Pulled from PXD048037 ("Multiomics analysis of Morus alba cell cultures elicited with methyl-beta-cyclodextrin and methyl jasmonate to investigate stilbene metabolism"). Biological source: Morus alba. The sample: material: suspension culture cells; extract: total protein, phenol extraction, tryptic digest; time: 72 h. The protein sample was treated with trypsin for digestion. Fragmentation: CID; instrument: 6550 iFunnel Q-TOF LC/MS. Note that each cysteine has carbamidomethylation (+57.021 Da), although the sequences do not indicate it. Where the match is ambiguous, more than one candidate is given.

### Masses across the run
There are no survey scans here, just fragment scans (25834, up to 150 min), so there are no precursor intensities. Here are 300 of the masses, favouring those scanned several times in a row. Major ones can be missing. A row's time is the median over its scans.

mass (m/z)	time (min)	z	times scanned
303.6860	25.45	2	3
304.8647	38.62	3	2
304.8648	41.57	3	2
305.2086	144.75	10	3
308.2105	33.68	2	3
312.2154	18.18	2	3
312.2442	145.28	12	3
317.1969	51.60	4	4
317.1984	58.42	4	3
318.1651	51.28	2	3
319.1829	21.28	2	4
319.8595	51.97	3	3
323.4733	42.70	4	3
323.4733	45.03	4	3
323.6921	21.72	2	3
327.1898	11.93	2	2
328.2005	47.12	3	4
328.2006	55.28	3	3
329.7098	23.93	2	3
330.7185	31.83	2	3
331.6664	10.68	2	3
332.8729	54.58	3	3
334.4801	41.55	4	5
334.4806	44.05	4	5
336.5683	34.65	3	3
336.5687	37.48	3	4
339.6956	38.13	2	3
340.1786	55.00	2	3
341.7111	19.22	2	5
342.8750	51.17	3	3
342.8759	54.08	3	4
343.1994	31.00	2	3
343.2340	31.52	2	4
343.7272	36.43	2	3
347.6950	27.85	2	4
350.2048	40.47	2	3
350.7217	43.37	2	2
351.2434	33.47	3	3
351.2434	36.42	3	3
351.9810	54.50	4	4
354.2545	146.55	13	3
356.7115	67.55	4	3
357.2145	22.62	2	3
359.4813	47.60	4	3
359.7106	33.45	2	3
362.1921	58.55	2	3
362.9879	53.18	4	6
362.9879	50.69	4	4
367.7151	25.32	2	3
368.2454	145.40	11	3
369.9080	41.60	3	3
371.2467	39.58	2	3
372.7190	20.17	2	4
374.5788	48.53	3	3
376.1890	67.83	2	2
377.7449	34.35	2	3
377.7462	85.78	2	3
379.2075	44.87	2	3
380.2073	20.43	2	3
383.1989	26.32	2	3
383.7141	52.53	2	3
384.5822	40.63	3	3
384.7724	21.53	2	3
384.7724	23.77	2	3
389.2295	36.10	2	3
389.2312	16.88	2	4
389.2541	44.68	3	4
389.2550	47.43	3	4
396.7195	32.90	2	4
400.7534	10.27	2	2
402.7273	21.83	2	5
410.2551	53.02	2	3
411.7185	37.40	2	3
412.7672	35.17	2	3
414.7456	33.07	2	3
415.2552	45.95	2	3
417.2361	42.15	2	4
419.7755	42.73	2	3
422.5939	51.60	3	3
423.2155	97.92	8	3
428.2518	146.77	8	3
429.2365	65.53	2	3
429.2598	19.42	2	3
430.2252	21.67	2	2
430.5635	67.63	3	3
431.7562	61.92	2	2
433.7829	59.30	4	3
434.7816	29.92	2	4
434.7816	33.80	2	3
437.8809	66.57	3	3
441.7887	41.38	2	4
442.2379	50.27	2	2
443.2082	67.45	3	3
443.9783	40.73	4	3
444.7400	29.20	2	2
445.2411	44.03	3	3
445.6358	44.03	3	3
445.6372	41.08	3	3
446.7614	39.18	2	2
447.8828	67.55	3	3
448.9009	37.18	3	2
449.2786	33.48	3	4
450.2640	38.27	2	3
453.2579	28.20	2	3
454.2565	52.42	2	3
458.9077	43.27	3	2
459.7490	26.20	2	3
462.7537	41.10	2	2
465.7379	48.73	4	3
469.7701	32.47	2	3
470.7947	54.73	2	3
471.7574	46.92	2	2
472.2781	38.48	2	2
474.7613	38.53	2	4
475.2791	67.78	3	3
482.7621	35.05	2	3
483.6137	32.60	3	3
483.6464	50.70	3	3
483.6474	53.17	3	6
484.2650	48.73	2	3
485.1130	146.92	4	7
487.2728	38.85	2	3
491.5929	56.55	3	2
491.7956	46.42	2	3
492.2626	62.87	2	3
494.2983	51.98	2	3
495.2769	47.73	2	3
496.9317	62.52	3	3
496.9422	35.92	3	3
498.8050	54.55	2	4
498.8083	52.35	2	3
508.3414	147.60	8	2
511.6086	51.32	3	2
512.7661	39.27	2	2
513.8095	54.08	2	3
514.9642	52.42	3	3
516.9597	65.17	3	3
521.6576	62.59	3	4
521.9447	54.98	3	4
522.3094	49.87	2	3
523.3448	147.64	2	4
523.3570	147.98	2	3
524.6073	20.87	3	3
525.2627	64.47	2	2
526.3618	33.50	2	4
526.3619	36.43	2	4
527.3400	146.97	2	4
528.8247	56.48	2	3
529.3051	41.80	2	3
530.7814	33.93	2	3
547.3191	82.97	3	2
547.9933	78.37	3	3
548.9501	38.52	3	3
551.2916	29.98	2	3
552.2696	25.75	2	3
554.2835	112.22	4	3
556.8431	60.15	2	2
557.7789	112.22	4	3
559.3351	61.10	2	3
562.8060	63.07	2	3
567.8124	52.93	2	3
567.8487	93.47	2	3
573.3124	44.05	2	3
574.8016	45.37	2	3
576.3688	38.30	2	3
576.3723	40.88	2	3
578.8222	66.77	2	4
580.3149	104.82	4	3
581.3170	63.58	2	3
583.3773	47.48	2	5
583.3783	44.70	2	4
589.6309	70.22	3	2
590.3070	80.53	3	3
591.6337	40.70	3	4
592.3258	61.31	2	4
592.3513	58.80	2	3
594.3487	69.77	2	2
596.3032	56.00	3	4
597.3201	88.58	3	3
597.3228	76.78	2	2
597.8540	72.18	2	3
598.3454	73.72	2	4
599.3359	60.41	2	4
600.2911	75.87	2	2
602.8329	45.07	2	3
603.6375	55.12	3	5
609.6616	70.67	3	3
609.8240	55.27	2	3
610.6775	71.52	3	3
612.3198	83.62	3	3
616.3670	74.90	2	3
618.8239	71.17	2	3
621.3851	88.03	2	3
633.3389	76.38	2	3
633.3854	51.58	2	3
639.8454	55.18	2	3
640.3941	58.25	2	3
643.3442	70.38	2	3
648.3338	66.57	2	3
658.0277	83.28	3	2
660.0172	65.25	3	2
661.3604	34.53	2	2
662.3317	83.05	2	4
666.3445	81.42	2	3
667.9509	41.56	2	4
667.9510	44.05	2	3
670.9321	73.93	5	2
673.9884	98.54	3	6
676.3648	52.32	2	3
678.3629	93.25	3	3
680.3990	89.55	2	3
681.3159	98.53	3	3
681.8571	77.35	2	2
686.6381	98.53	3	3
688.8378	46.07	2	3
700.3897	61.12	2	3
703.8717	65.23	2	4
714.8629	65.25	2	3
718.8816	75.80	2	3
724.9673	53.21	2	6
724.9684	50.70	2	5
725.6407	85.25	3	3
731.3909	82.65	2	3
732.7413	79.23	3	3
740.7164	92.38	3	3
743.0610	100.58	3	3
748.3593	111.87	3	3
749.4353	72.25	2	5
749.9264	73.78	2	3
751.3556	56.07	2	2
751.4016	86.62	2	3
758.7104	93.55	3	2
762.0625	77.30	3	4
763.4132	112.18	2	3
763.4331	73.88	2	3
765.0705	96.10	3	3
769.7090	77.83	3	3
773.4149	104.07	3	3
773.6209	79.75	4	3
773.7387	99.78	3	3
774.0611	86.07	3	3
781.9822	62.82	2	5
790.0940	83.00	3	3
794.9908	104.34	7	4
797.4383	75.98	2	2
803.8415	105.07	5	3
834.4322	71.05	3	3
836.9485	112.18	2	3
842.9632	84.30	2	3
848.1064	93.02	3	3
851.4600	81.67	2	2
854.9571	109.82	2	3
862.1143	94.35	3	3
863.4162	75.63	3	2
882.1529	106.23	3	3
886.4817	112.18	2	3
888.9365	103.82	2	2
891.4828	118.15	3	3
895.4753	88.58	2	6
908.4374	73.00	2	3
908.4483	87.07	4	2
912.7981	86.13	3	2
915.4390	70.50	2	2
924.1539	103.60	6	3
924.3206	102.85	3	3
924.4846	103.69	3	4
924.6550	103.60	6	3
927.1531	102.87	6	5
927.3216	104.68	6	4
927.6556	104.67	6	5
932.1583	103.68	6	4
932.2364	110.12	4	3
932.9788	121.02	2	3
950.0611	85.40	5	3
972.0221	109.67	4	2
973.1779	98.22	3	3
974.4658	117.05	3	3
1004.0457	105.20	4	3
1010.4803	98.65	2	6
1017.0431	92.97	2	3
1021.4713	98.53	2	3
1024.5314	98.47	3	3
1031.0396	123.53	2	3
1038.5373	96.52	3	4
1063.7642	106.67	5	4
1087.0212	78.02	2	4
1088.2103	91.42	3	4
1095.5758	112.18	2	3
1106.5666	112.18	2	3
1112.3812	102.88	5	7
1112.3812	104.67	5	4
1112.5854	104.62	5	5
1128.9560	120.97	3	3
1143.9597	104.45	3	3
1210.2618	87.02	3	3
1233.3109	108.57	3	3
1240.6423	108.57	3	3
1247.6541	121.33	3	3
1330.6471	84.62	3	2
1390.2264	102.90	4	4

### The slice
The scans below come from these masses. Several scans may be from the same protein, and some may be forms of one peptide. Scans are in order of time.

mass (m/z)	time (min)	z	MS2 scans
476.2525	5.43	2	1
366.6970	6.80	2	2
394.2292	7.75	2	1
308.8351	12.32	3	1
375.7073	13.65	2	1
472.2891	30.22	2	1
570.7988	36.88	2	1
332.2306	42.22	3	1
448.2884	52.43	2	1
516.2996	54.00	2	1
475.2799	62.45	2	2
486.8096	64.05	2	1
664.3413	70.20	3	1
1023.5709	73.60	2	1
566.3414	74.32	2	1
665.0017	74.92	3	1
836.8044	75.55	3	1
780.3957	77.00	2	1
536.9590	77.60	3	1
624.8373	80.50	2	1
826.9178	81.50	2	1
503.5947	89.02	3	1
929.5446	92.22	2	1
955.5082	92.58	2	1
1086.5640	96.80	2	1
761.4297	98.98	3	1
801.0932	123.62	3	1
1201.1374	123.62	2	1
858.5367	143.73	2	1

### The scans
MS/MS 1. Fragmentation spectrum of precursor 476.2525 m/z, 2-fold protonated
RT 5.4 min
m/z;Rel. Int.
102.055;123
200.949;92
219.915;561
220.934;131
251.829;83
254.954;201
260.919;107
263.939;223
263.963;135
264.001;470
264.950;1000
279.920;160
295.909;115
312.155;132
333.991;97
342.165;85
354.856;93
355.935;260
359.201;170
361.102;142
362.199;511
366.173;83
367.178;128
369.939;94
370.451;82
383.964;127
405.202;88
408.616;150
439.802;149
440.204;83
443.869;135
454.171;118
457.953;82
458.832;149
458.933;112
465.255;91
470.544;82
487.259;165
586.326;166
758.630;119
Interpretation: VEHVQPSR - firm, 99%
From: 60S ribosomal protein L21-2 (L484_007317, W9RQ16, Morus notabilis)
What each peak is:
- imm(E), 102.055
- y3, 359.201
- y6++, 362.199
- b3, 366.173
- y4, 487.259
- y5, 586.326

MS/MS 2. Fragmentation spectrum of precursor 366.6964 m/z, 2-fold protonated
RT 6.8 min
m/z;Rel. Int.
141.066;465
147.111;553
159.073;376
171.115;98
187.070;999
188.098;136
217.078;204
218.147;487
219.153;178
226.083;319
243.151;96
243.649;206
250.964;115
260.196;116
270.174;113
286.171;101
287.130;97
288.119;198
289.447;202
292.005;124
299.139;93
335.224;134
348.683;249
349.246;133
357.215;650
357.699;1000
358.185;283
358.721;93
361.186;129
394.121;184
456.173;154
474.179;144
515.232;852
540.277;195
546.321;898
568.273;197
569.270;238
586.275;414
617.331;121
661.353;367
Interpretation: ADTNALK - good, 95%
From: Aspartate aminotransferase (L484_014455, W9QJN2, Morus notabilis)
What each peak is:
- y1, 147.111
- b2, 187.070
- y2, 260.196
- b3, 288.119
- precursor-H2O++, 357.699
- precursor-NH3++, 358.185
- b5-NH3, 456.173
- y5, 546.321
- b6-H2O, 568.273
- b6, 586.275
- y6, 661.353

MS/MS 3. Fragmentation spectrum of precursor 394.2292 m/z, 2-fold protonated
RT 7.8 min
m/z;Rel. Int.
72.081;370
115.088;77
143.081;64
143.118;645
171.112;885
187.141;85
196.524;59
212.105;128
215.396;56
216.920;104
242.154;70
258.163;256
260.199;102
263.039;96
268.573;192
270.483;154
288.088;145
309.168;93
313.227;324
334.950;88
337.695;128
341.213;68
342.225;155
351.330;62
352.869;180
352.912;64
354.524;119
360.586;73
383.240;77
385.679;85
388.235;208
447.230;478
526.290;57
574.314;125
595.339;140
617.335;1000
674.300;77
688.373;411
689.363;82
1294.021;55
Interpretation: VAAVNASR - good, 90%
From: Aspartate aminotransferase (L484_014455, W9QJN2, Morus notabilis)
What each peak is:
- imm(V), 72.081
- AA internal, 143.081
- a2, 143.118
- b2, 171.112
- b3, 242.154
- y6++, 309.168
- b4, 341.213
- y4, 447.230
- b6, 526.290
- y6, 617.335
- y7, 688.373

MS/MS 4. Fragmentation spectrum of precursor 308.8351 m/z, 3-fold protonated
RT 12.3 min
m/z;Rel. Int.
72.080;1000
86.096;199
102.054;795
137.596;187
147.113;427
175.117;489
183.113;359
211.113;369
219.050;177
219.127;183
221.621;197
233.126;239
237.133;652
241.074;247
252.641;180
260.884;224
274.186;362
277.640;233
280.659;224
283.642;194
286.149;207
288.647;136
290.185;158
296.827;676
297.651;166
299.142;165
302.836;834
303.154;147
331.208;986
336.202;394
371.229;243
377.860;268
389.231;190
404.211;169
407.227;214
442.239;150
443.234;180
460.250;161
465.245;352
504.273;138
Interpretation: VHVEEGVR - firm, 99%
From: PB1 domain-containing protein (L484_017330, W9RRN1, Morus notabilis)
What each peak is:
- imm(V), 72.080
- imm(E), 102.054
- y2++, 137.596
- y1, 175.117
- y4-H2O++, 221.621
- b4++, 233.126
- b2, 237.133
- y2, 274.186
- b5++, 297.651
- precursor-NH3+++, 303.154
- y3, 331.208
- b3, 336.202
- y7-H2O++, 404.211
- y4-H2O, 442.239
- y4, 460.250
- b4, 465.245

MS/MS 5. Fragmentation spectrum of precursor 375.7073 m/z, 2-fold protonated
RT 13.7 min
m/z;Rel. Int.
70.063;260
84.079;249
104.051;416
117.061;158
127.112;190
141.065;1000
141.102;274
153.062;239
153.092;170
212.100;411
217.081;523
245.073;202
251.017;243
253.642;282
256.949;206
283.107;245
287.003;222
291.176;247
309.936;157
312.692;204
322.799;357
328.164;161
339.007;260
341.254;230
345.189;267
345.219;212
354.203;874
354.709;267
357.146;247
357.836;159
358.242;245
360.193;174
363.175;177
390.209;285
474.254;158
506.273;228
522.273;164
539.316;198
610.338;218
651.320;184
Interpretation: [Carbamyl]-PAGHGLR - fair, 75%
From: 60S ribosomal protein L21-2 (L484_007317, W9RQ16, Morus notabilis), if the peptide is right
What each peak is:
- imm(P), 70.063
- b1, 141.065
- b2, 212.100
- y3, 345.219
- y5-NH3, 522.273
- y6, 610.338

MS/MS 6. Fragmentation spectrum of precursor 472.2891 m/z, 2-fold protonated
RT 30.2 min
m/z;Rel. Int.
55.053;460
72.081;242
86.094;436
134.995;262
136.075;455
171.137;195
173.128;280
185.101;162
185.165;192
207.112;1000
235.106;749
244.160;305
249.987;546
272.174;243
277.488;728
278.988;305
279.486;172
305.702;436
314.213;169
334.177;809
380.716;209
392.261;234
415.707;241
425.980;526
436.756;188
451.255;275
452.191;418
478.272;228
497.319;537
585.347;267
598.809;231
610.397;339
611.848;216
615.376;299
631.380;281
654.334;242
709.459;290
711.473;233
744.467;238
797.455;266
Interpretation: AYVLPRPK - good, 90%
From: 60S ribosomal protein L4 (L484_003849, W9S2S7, Morus notabilis)
What each peak is:
- imm(V), 72.081
- imm(L/I), 86.094
- imm(Y), 136.075
- a2, 207.112
- b2, 235.106
- y2, 244.160
- y5++, 305.702
- b3, 334.177
- y4, 497.319
- y5, 610.397
- y6, 709.459
- b7, 797.455

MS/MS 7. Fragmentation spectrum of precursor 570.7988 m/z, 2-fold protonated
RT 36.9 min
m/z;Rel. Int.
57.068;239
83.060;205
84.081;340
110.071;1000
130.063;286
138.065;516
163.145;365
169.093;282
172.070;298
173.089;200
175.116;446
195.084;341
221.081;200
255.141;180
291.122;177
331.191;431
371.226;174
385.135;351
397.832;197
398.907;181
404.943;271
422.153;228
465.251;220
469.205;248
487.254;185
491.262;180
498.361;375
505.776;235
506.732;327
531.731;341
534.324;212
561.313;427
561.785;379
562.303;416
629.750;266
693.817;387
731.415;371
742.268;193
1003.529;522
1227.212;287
Interpretation: HGNTAVSWIR - firm, 99%
From: Peroxidase (L484_024421, W9SLL6, Morus notabilis)
What each peak is:
- imm(H), 110.071
- y1, 175.116
- b2, 195.084
- b3-H2O, 291.122
- y8-NH3++, 465.251
- y4, 561.313
- precursor-H2O++, 561.785
- y6, 731.415
- y9, 1003.529

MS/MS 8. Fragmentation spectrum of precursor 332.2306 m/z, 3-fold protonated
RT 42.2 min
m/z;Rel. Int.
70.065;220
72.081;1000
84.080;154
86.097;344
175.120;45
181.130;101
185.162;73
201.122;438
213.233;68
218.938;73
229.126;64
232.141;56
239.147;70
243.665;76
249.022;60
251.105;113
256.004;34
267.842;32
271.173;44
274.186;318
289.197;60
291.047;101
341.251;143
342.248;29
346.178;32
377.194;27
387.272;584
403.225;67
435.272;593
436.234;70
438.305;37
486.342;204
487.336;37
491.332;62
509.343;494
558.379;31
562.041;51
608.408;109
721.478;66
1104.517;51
Interpretation: KVLPAVIVR - firm, 99%
From: 60S ribosomal protein L23 (L484_005704, W9QQ03, Morus notabilis)
What each peak is:
- imm(P), 70.065
- imm(V), 72.081
- imm(K-NH3), 84.080
- imm(L/I), 86.097
- y1, 175.120
- y2, 274.186
- b3, 341.251
- y3, 387.272
- b4, 438.305
- y4, 486.342
- b5-H2O, 491.332
- b5, 509.343
- b6, 608.408

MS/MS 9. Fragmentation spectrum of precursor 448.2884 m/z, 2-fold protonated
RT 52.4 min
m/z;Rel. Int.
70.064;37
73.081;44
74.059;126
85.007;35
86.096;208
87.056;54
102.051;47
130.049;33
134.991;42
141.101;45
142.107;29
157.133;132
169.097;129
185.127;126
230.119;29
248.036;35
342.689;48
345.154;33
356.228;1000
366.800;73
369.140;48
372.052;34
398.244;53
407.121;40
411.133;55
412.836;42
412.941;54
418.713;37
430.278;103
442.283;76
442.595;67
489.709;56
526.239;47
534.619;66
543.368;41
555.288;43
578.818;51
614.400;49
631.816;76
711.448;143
Interpretation: LAPALAALR - good, 95%
From: BSD domain-containing protein (L484_013005, W9S629, Morus notabilis)
What each peak is:
- imm(P), 70.064
- imm(L/I), 86.096
- AP-CO internal, 141.101
- a2, 157.133
- AP internal, 169.097
- b2, 185.127
- y7++, 356.228
- y4, 430.278
- y5, 543.368
- y6, 614.400
- y7, 711.448

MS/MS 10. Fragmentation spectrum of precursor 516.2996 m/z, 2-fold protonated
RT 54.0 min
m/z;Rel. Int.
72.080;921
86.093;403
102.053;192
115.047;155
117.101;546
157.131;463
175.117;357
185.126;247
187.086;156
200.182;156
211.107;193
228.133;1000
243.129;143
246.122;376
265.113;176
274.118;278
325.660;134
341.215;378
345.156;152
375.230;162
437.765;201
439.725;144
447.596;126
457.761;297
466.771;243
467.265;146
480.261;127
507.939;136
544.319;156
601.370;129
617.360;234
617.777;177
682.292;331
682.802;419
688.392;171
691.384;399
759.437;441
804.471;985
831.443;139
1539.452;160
Interpretation: VQLFLNAAR - good, 90%
From: Putative ankyrin repeat protein (L484_024564, W9RTB3, Morus notabilis)
What each peak is:
- imm(V), 72.080
- imm(L/I), 86.093
- y1, 175.117
- b2-NH3, 211.107
- b2, 228.133
- b3, 341.215
- y8++, 466.771
- y5, 544.319
- b5, 601.370
- y6, 691.384
- y7, 804.471

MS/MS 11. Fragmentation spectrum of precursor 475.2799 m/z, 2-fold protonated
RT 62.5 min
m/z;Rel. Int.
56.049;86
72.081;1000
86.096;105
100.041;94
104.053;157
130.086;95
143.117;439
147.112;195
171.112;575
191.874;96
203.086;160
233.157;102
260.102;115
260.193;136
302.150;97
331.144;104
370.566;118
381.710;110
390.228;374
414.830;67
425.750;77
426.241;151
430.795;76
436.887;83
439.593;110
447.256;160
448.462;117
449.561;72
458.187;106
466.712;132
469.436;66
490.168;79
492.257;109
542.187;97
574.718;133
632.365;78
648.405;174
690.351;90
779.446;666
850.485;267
Interpretation: VAMQFLIK - firm, 98%
From: VWFA domain-containing protein (L484_023908, W9R5A0, Morus notabilis)
What each peak is:
- imm(V), 72.081
- imm(L/I), 86.096
- imm(M), 104.053
- y1-NH3, 130.086
- a2, 143.117
- y1, 147.112
- b2, 171.112
- AM internal, 203.086
- y2, 260.193
- b3, 302.150
- AMQ internal, 331.144
- y6-NH3++, 381.710
- y6++, 390.228
- y7++, 425.750
- y5, 648.405
- b6, 690.351
- y6, 779.446
- y7, 850.485

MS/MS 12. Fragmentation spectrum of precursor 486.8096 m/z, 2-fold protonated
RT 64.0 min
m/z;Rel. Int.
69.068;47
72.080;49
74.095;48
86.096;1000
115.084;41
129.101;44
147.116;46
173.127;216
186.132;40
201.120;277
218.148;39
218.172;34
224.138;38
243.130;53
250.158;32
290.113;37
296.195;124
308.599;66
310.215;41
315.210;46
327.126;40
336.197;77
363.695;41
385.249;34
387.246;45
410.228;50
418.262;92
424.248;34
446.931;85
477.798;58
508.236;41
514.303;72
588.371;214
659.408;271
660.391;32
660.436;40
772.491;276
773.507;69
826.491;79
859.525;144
Interpretation: ISLAGLSLAK - firm, 99%
From: Aspartate aminotransferase (L484_014455, W9QJN2, Morus notabilis)
What each peak is:
- imm(L/I), 86.096
- y1-H2O, 129.101
- a2, 173.127
- b2, 201.120
- y2, 218.148
- b3-H2O, 296.195
- b4, 385.249
- y4, 418.262
- b5-H2O, 424.248
- precursor-H2O++, 477.798
- y6, 588.371
- y7, 659.408
- y8, 772.491
- b9, 826.491
- y9, 859.525

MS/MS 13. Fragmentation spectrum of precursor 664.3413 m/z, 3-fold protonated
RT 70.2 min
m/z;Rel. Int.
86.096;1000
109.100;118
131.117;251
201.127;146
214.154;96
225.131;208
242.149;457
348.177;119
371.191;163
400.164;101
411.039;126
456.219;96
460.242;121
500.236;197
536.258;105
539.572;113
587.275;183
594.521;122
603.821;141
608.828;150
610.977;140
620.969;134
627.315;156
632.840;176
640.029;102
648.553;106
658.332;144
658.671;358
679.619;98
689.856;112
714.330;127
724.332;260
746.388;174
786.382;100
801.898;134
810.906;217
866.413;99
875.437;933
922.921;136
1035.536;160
Interpretation: LQEELDIDVLVHGEPER - good, 90%
From: 5-methyltetrahydropteroyltriglutamate--homocysteine S-methyltransferase (L484_009365, W9R640, Morus notabilis)
What each peak is:
- imm(L/I), 86.096
- a2, 214.154
- b2, 242.149
- b3, 371.191
- y8-NH3++, 460.242
- b4, 500.236
- y5, 587.275
- precursor-H2O+++, 658.332
- precursor-NH3+++, 658.671
- y12++, 689.856
- y6, 724.332
- y13++, 746.388
- y14-H2O++, 801.898
- y14++, 810.906
- y15++, 875.437

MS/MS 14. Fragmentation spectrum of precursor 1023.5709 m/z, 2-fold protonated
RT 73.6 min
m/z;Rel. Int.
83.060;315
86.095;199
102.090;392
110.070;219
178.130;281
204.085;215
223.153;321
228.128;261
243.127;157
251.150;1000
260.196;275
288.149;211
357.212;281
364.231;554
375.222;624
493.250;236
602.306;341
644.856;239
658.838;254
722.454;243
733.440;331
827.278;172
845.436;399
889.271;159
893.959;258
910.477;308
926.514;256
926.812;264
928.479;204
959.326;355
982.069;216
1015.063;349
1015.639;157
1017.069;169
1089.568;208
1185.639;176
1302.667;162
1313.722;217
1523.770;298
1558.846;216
Interpretation: HILQQLQNNNIIELDLK - firm, 99%
From: 40S ribosomal protein S19-1 (L484_021008, W9QIN8, Morus notabilis)
What each peak is:
- imm(L/I), 86.095
- imm(H), 110.070
- a2, 223.153
- b2, 251.150
- y2, 260.196
- y3-H2O, 357.212
- b3, 364.231
- y3, 375.222
- b10++, 602.306
- b6, 733.440
- b15++, 893.959
- precursor-NH3++, 1015.063
- b9, 1089.568
- y10, 1185.639
- y11, 1313.722
- b13, 1558.846

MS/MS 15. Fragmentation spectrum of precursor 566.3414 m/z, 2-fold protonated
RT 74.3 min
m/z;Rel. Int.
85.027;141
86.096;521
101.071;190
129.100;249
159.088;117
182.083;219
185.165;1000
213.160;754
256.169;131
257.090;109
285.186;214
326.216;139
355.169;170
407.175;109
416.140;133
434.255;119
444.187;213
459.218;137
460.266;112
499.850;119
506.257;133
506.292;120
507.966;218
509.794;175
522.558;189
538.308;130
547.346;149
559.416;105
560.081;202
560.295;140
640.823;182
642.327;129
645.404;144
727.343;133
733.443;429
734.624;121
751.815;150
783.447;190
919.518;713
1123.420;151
Interpretation: LVWSVLTSVK - firm, 99%
From: Acyl-CoA-binding domain-containing protein 4 (L484_007996, W9QKP3, Morus notabilis)
What each peak is:
- imm(L/I), 86.096
- y1-H2O, 129.100
- a2, 185.165
- b2, 213.160
- y4, 434.255
- y8++, 460.266
- y9++, 509.794
- y5, 547.346
- y7, 733.443
- y8, 919.518

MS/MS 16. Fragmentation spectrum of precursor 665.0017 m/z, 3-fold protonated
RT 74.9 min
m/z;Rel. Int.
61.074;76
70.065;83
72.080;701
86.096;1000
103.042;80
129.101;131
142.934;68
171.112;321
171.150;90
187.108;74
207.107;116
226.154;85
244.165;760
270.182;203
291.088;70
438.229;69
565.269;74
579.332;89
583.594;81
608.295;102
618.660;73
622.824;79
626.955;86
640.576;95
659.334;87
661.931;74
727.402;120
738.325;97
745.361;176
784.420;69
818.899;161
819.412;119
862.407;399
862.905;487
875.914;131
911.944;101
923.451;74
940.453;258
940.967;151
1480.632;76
Interpretation: LGVSFDMDQIQMIRDPK - good, 90%
From: 4-hydroxy-tetrahydrodipicolinate reductase (L484_016953, W9QQT4, Morus notabilis)
What each peak is:
- imm(P), 70.065
- imm(V), 72.080
- imm(L/I), 86.096
- y1-H2O, 129.101
- b2, 171.112
- VS internal, 187.108
- y2-H2O, 226.154
- y2, 244.165
- b3, 270.182
- y15+++, 608.295
- precursor-NH3+++, 659.334
- y12++, 745.361
- y13++, 818.899
- y14++, 862.407
- y14++ isotope, 862.905
- y15++, 911.944
- y16++, 940.453

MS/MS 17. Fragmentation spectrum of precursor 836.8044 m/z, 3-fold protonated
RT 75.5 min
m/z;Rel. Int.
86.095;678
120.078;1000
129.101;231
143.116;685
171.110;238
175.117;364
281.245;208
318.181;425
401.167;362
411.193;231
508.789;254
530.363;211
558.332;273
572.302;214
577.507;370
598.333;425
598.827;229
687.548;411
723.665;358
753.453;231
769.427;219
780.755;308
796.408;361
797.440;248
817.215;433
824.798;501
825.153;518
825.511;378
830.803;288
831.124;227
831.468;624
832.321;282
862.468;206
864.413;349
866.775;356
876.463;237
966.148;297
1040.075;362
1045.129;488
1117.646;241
Interpretation: unassigned

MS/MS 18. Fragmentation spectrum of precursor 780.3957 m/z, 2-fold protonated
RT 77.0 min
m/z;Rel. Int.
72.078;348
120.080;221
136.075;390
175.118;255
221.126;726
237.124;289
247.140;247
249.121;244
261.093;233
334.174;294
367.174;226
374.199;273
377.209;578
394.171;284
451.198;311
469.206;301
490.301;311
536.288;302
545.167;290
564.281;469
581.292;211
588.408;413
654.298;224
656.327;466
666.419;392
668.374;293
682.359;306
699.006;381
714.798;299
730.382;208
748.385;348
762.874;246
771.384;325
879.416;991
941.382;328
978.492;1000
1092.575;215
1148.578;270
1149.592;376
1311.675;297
Interpretation: FTYGLVMEEITTR - firm, 99%
From: Protein TOC75-3 (L484_025292, W9S4Z7, Morus notabilis)
What each peak is:
- imm(F), 120.080
- imm(Y), 136.075
- y1, 175.118
- a2, 221.126
- b2, 249.121
- YGL internal, 334.174
- y3, 377.209
- b3-H2O, 394.171
- b4-H2O, 451.198
- b4, 469.206
- y4, 490.301
- b5-H2O, 564.281
- y11++, 656.327
- y6-H2O, 730.382
- y6, 748.385
- precursor-H2O++, 771.384
- y7, 879.416
- y8, 978.492
- y10, 1148.578
- y11, 1311.675

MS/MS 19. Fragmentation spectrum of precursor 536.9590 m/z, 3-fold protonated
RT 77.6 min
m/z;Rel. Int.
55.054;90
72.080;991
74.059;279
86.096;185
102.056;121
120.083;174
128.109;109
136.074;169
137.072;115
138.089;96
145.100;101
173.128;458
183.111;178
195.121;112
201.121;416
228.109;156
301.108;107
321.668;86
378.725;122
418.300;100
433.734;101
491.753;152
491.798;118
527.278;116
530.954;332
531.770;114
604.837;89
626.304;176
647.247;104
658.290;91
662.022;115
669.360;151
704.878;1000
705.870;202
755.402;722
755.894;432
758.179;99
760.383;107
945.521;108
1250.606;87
Interpretation: VTAELLFGADNPVIK + a sodium ion in place of a proton (+21.982 Da) (site open) - good, 90%
From: Aspartate aminotransferase (L484_014455, W9QJN2, Morus notabilis)
What each peak is:
- imm(V), 72.080
- y1++, 74.059
- imm(L/I), 86.096
- imm(E), 102.056
- imm(F), 120.083
- a2, 173.128
- b2-H2O, 183.111
- y9++, 491.753
- precursor-H2O+++, 530.954
- y11++, 604.837
- y12++, 669.360
- y13++, 704.878
- y14++, 755.402
- b12, 1250.606

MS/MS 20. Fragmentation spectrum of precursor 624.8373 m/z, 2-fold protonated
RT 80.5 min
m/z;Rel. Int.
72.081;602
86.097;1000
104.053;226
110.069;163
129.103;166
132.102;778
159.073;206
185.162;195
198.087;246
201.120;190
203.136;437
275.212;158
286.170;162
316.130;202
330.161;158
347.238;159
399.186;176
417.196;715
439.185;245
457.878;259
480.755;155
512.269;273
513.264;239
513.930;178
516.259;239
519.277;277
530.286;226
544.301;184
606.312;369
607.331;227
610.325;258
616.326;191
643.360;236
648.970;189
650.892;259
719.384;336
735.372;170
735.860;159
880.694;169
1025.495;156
Interpretation: SIDTILSTAGSAL - firm, 99%
From: VWFA domain-containing protein (L484_023908, W9R5A0, Morus notabilis)
What each peak is:
- imm(L/I), 86.097
- y1, 132.102
- b2, 201.120
- y2, 203.136
- b4-H2O, 399.186
- b4, 417.196
- b5-H2O, 512.269
- y6, 519.277
- b5, 530.286
- y7, 606.312
- precursor-NH3++, 616.326
- b6, 643.360
- y8, 719.384

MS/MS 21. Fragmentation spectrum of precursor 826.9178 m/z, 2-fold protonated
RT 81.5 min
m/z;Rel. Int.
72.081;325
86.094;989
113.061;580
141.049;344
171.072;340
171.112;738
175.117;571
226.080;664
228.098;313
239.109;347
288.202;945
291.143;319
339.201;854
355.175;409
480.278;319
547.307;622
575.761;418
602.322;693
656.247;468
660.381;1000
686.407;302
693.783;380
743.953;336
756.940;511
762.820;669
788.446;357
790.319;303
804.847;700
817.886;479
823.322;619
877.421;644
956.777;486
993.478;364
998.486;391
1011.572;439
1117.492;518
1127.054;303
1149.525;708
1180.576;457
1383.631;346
Interpretation: LGVSFDMDQIQMIR - good, 90%
From: 4-hydroxy-tetrahydrodipicolinate reductase (L484_016953, W9QQT4, Morus notabilis)
What each peak is:
- imm(V), 72.081
- imm(L/I), 86.094
- b2, 171.112
- y1, 175.117
- y2, 288.202
- b4-H2O, 339.201
- y4, 547.307
- y5, 660.381
- y6, 788.446
- precursor-H2O++, 817.886
- y9, 1149.525
- y11, 1383.631

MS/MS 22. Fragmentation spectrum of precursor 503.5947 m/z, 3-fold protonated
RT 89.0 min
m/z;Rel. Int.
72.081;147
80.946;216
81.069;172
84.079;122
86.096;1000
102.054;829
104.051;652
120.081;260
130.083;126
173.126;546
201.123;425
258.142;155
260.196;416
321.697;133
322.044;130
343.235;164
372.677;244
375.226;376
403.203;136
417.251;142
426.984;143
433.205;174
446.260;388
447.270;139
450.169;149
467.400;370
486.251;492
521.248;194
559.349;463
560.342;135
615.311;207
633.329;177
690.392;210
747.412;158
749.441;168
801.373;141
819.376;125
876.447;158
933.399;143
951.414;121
Interpretation: TVGLDFEGMIADIK - firm, 99%
From: Aspartate aminotransferase (L484_014455, W9QJN2, Morus notabilis)
What each peak is:
- imm(V), 72.081
- imm(K-NH3), 84.079
- imm(L/I), 86.096
- imm(E), 102.054
- imm(M), 104.051
- imm(F), 120.081
- a2, 173.126
- b2, 201.123
- b3, 258.142
- y2, 260.196
- y3, 375.226
- GLDF internal, 433.205
- y4, 446.260
- b5, 486.251
- y5, 559.349
- b6-H2O, 615.311
- b6, 633.329
- y6, 690.392
- y7, 747.412
- b8-H2O, 801.373
- b8, 819.376
- y8, 876.447

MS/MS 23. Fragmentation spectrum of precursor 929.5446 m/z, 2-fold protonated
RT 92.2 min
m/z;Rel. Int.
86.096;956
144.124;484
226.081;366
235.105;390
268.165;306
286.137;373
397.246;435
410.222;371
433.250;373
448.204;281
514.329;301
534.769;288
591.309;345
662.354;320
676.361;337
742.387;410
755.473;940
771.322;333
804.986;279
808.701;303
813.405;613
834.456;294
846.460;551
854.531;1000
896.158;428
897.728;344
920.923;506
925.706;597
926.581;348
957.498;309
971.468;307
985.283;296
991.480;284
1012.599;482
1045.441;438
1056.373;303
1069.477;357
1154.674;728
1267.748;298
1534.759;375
Interpretation: YAVVSAIAASAVPSLVLAR - good, 90%
From: 60S ribosomal protein L4 (L484_003849, W9S2S7, Morus notabilis)
What each peak is:
- imm(L/I), 86.096
- b2, 235.105
- b4, 433.250
- b6, 591.309
- y7, 755.473
- b9, 846.460
- y8, 854.531
- y10, 1012.599
- y12, 1154.674
- y13, 1267.748

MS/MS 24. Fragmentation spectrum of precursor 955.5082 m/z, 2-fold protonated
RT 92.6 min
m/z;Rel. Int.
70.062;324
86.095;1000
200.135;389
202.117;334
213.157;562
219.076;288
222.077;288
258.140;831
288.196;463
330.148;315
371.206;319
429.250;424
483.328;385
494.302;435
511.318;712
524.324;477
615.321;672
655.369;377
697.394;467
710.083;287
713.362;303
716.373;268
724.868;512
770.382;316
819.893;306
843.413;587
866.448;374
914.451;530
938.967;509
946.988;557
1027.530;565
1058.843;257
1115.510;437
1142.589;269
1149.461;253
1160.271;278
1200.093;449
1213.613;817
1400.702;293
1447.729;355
Interpretation: ILVNAWWLANNPANWK - good, 90%
From: Trans-cinnamate 4-monooxygenase (C4H, A0A068C5K8, Morus alba)
What each peak is:
- imm(P), 70.062
- imm(L/I), 86.095
- LV internal, 213.157
- WLA internal, 371.206
- a5, 483.328
- b5-NH3, 494.302
- b5, 511.318
- y5, 615.321
- b6, 697.394
- y7, 843.413
- b7-NH3, 866.448
- y8, 914.451
- precursor-NH3++, 946.988
- y9, 1027.530
- y10, 1213.613

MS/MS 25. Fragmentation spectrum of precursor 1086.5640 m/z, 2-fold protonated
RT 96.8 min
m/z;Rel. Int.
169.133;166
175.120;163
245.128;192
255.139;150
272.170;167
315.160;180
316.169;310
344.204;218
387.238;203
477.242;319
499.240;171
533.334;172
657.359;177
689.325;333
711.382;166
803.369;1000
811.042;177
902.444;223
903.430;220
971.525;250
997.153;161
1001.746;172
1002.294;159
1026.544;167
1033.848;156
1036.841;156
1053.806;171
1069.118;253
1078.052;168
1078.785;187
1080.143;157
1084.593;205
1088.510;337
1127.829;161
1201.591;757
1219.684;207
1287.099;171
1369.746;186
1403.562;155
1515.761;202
Interpretation: MLAVLESNILWVNPDCGLK - firm, 99%
From: 5-methyltetrahydropteroyltriglutamate--homocysteine S-methyltransferase (L484_009365, W9R640, Morus notabilis)
What each peak is:
- b2, 245.128
- b3, 316.169
- y4, 477.242
- b6, 657.359
- y6, 689.325
- y7, 803.369
- y8, 902.444
- b9, 971.525
- precursor-NH3++, 1078.052
- b10, 1084.593
- y9, 1088.510
- y10, 1201.591
- b12, 1369.746
- y13, 1515.761

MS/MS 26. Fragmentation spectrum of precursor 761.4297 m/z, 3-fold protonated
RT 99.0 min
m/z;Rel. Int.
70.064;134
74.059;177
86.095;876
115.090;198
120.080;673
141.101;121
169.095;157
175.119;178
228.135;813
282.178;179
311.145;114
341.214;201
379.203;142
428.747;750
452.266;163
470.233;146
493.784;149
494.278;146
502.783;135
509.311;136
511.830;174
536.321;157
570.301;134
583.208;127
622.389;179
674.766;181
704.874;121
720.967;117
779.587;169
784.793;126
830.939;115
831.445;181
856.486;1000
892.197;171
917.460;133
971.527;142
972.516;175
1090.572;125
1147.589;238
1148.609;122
Interpretation: LNLPALPTTTIGSFPQTLELR - good, 90%
From: 5-methyltetrahydropteroyltriglutamate--homocysteine S-methyltransferase (L484_009365, W9R640, Morus notabilis)
What each peak is:
- imm(P), 70.064
- imm(T), 74.059
- imm(L/I), 86.095
- imm(F), 120.080
- PA-CO internal, 141.101
- PA internal, 169.095
- y1, 175.119
- b2, 228.135
- LPA internal, 282.178
- b3, 341.214
- y7++, 428.747
- b5, 509.311
- b6, 622.389
- y15++, 830.939
- y15++ isotope, 831.445
- y7, 856.486
- y18++, 971.527
- y9, 1090.572
- y10, 1147.589

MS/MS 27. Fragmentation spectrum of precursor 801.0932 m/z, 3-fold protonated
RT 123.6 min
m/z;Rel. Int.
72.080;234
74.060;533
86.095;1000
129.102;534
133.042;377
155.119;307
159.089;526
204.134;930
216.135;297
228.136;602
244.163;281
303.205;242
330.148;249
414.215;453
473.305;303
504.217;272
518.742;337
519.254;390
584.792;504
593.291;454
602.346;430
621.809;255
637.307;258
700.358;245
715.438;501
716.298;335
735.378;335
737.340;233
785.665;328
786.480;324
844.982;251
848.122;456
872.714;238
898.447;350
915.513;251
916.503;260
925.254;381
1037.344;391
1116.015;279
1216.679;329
Interpretation: NIWANDLASSLSTLEALEGIVGK - firm, 99%
From: 5-methyltetrahydropteroyltriglutamate--homocysteine S-methyltransferase (L484_009365, W9R640, Morus notabilis)
What each peak is:
- imm(V), 72.080
- y1++, 74.060
- imm(L/I), 86.095
- y1-H2O, 129.102
- imm(W), 159.089
- y2, 204.134
- b2, 228.136
- y3, 303.205
- b3, 414.215
- y5, 473.305
- y6, 602.346
- y7, 715.438
- y8, 786.480
- b8, 898.447
- y9, 915.513
- y12, 1216.679

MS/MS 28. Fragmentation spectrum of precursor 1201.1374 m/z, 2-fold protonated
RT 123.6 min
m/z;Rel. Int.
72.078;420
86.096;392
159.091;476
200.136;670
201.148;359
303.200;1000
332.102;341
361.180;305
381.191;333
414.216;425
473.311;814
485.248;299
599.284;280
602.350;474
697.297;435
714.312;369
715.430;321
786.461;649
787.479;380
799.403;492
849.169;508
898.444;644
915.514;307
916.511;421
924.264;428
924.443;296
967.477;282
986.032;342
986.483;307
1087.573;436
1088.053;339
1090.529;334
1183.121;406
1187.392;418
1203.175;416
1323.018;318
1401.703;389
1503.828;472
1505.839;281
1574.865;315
Same neutral mass as scan 27, in a different charge state and at about the same time. Recurring here: that scan's b3, b8, y3, y5, y6, y7 and y9.
Interpretation: NIWANDLASSLSTLEALEGIVGK - firm, 99%
From: 5-methyltetrahydropteroyltriglutamate--homocysteine S-methyltransferase (L484_009365, W9R640, Morus notabilis)
What each peak is:
- imm(V), 72.078
- imm(L/I), 86.096
- imm(W), 159.091
- a2, 200.136
- y3, 303.200
- b3, 414.216
- y5, 473.311
- b4, 485.248
- b5, 599.284
- y6, 602.350
- b6-NH3, 697.297
- b6, 714.312
- y7, 715.430
- y8, 786.461
- b8, 898.444
- y9, 915.514
- b9-H2O, 967.477
- y20-NH3++, 986.032
- y21++, 1087.573
- y15, 1503.828
- y16, 1574.865

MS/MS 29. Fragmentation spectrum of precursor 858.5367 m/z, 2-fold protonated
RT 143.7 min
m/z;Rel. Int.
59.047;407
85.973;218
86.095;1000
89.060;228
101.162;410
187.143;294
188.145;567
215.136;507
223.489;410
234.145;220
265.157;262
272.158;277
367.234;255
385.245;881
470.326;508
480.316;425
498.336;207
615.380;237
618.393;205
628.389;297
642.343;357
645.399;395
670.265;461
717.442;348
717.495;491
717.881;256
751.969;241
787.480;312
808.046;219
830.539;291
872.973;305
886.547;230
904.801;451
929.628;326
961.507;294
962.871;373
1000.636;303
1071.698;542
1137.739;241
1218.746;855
Interpretation: TLLGLFAAVIVATVISK - firm, 99%
From: Trans-cinnamate 4-monooxygenase (C4H, A0A068C5K8, Morus alba)
What each peak is:
- imm(L/I), 86.095
- a2, 187.143
- b2, 215.136
- y2, 234.145
- b4-H2O, 367.234
- b4, 385.245
- b5-H2O, 480.316
- b5, 498.336
- y6, 618.393
- b6, 645.399
- y7, 717.442
- b8, 787.480
- y8, 830.539
- b9, 886.547
- y10, 1000.636
- y11, 1071.698
- y12, 1218.746

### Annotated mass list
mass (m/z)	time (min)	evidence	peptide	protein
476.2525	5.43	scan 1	VEHVQPSR	60S ribosomal protein L21-2 (W9RQ16)
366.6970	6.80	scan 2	ADTNALK	Aspartate aminotransferase (W9QJN2)
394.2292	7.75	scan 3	VAAVNASR	Aspartate aminotransferase (W9QJN2)
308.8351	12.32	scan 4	VHVEEGVR	PB1 domain-containing protein (W9RRN1)
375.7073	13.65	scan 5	[Carbamyl]-PAGHGLR (uncertain)	60S ribosomal protein L21-2 (W9RQ16), if the peptide is right
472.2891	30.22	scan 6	AYVLPRPK	60S ribosomal protein L4 (W9S2S7)
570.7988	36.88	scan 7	HGNTAVSWIR	Peroxidase (W9SLL6)
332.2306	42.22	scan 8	KVLPAVIVR	60S ribosomal protein L23 (W9QQ03)
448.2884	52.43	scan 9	LAPALAALR	BSD domain-containing protein (W9S629)
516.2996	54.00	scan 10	VQLFLNAAR	Putative ankyrin repeat protein (W9RTB3)
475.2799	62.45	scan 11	VAMQFLIK	VWFA domain-containing protein (W9R5A0)
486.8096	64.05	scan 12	ISLAGLSLAK	Aspartate aminotransferase (W9QJN2)
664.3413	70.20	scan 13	LQEELDIDVLVHGEPER	5-methyltetrahydropteroyltriglutamate--homocysteine S-methyltransferase (W9R640)
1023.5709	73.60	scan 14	HILQQLQNNNIIELDLK	40S ribosomal protein S19-1 (W9QIN8)
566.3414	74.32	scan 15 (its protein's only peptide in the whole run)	LVWSVLTSVK	Acyl-CoA-binding domain-containing protein 4 (W9QKP3) (rests on one peptide)
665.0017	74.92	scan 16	LGVSFDMDQIQMIRDPK	4-hydroxy-tetrahydrodipicolinate reductase (W9QQT4)
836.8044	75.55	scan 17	not assigned	-
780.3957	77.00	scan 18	FTYGLVMEEITTR	Protein TOC75-3 (W9S4Z7)
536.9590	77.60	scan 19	VTAELLFGADNPVIK + a sodium ion in place of a proton (+21.982 Da) (site open)	Aspartate aminotransferase (W9QJN2)
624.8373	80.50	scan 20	SIDTILSTAGSAL	VWFA domain-containing protein (W9R5A0)
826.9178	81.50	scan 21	LGVSFDMDQIQMIR	4-hydroxy-tetrahydrodipicolinate reductase (W9QQT4)
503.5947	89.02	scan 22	TVGLDFEGMIADIK	Aspartate aminotransferase (W9QJN2)
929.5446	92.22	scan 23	YAVVSAIAASAVPSLVLAR	60S ribosomal protein L4 (W9S2S7)
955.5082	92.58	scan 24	ILVNAWWLANNPANWK	C4H
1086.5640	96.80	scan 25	MLAVLESNILWVNPDCGLK	5-methyltetrahydropteroyltriglutamate--homocysteine S-methyltransferase (W9R640)
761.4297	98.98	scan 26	LNLPALPTTTIGSFPQTLELR	5-methyltetrahydropteroyltriglutamate--homocysteine S-methyltransferase (W9R640)
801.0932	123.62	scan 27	NIWANDLASSLSTLEALEGIVGK	5-methyltetrahydropteroyltriglutamate--homocysteine S-methyltransferase (W9R640)
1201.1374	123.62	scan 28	NIWANDLASSLSTLEALEGIVGK	5-methyltetrahydropteroyltriglutamate--homocysteine S-methyltransferase (W9R640)
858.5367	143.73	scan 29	TLLGLFAAVIVATVISK	C4H

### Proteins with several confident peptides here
- Scans 2, 3, 12, 19 and 22: 5 peptides of Aspartate aminotransferase (L484_014455, W9QJN2, Morus notabilis). These scans cover residues 58-65, 86-92, 157-171, 234-247 and 457-466 of its 482 residues.
- Scans 6 and 23: 2 peptides of 60S ribosomal protein L4 (L484_003849, W9S2S7, Morus notabilis). These scans cover residues 128-146 and 283-290 of its 408 residues.
- Scans 11 and 20: 2 peptides of VWFA domain-containing protein (L484_023908, W9R5A0, Morus notabilis). These scans cover residues 88-95 and 512-524 of its 524 residues.
- Scans 13, 25, 26, 27 and 28: 4 peptides of 5-methyltetrahydropteroyltriglutamate--homocysteine S-methyltransferase (L484_009365, W9R640, Morus notabilis). These scans cover residues 297-319, 427-447, 477-493 and 718-736 of its 765 residues.
- Scans 16 and 21: 2 peptides of 4-hydroxy-tetrahydrodipicolinate reductase (L484_016953, W9QQT4, Morus notabilis). These scans cover residues 234-250 of its 330 residues.
- Scans 24 and 29: 2 peptides of Trans-cinnamate 4-monooxygenase (C4H, A0A068C5K8, Morus alba). These scans cover residues 9-25 and 396-411 of its 505 residues.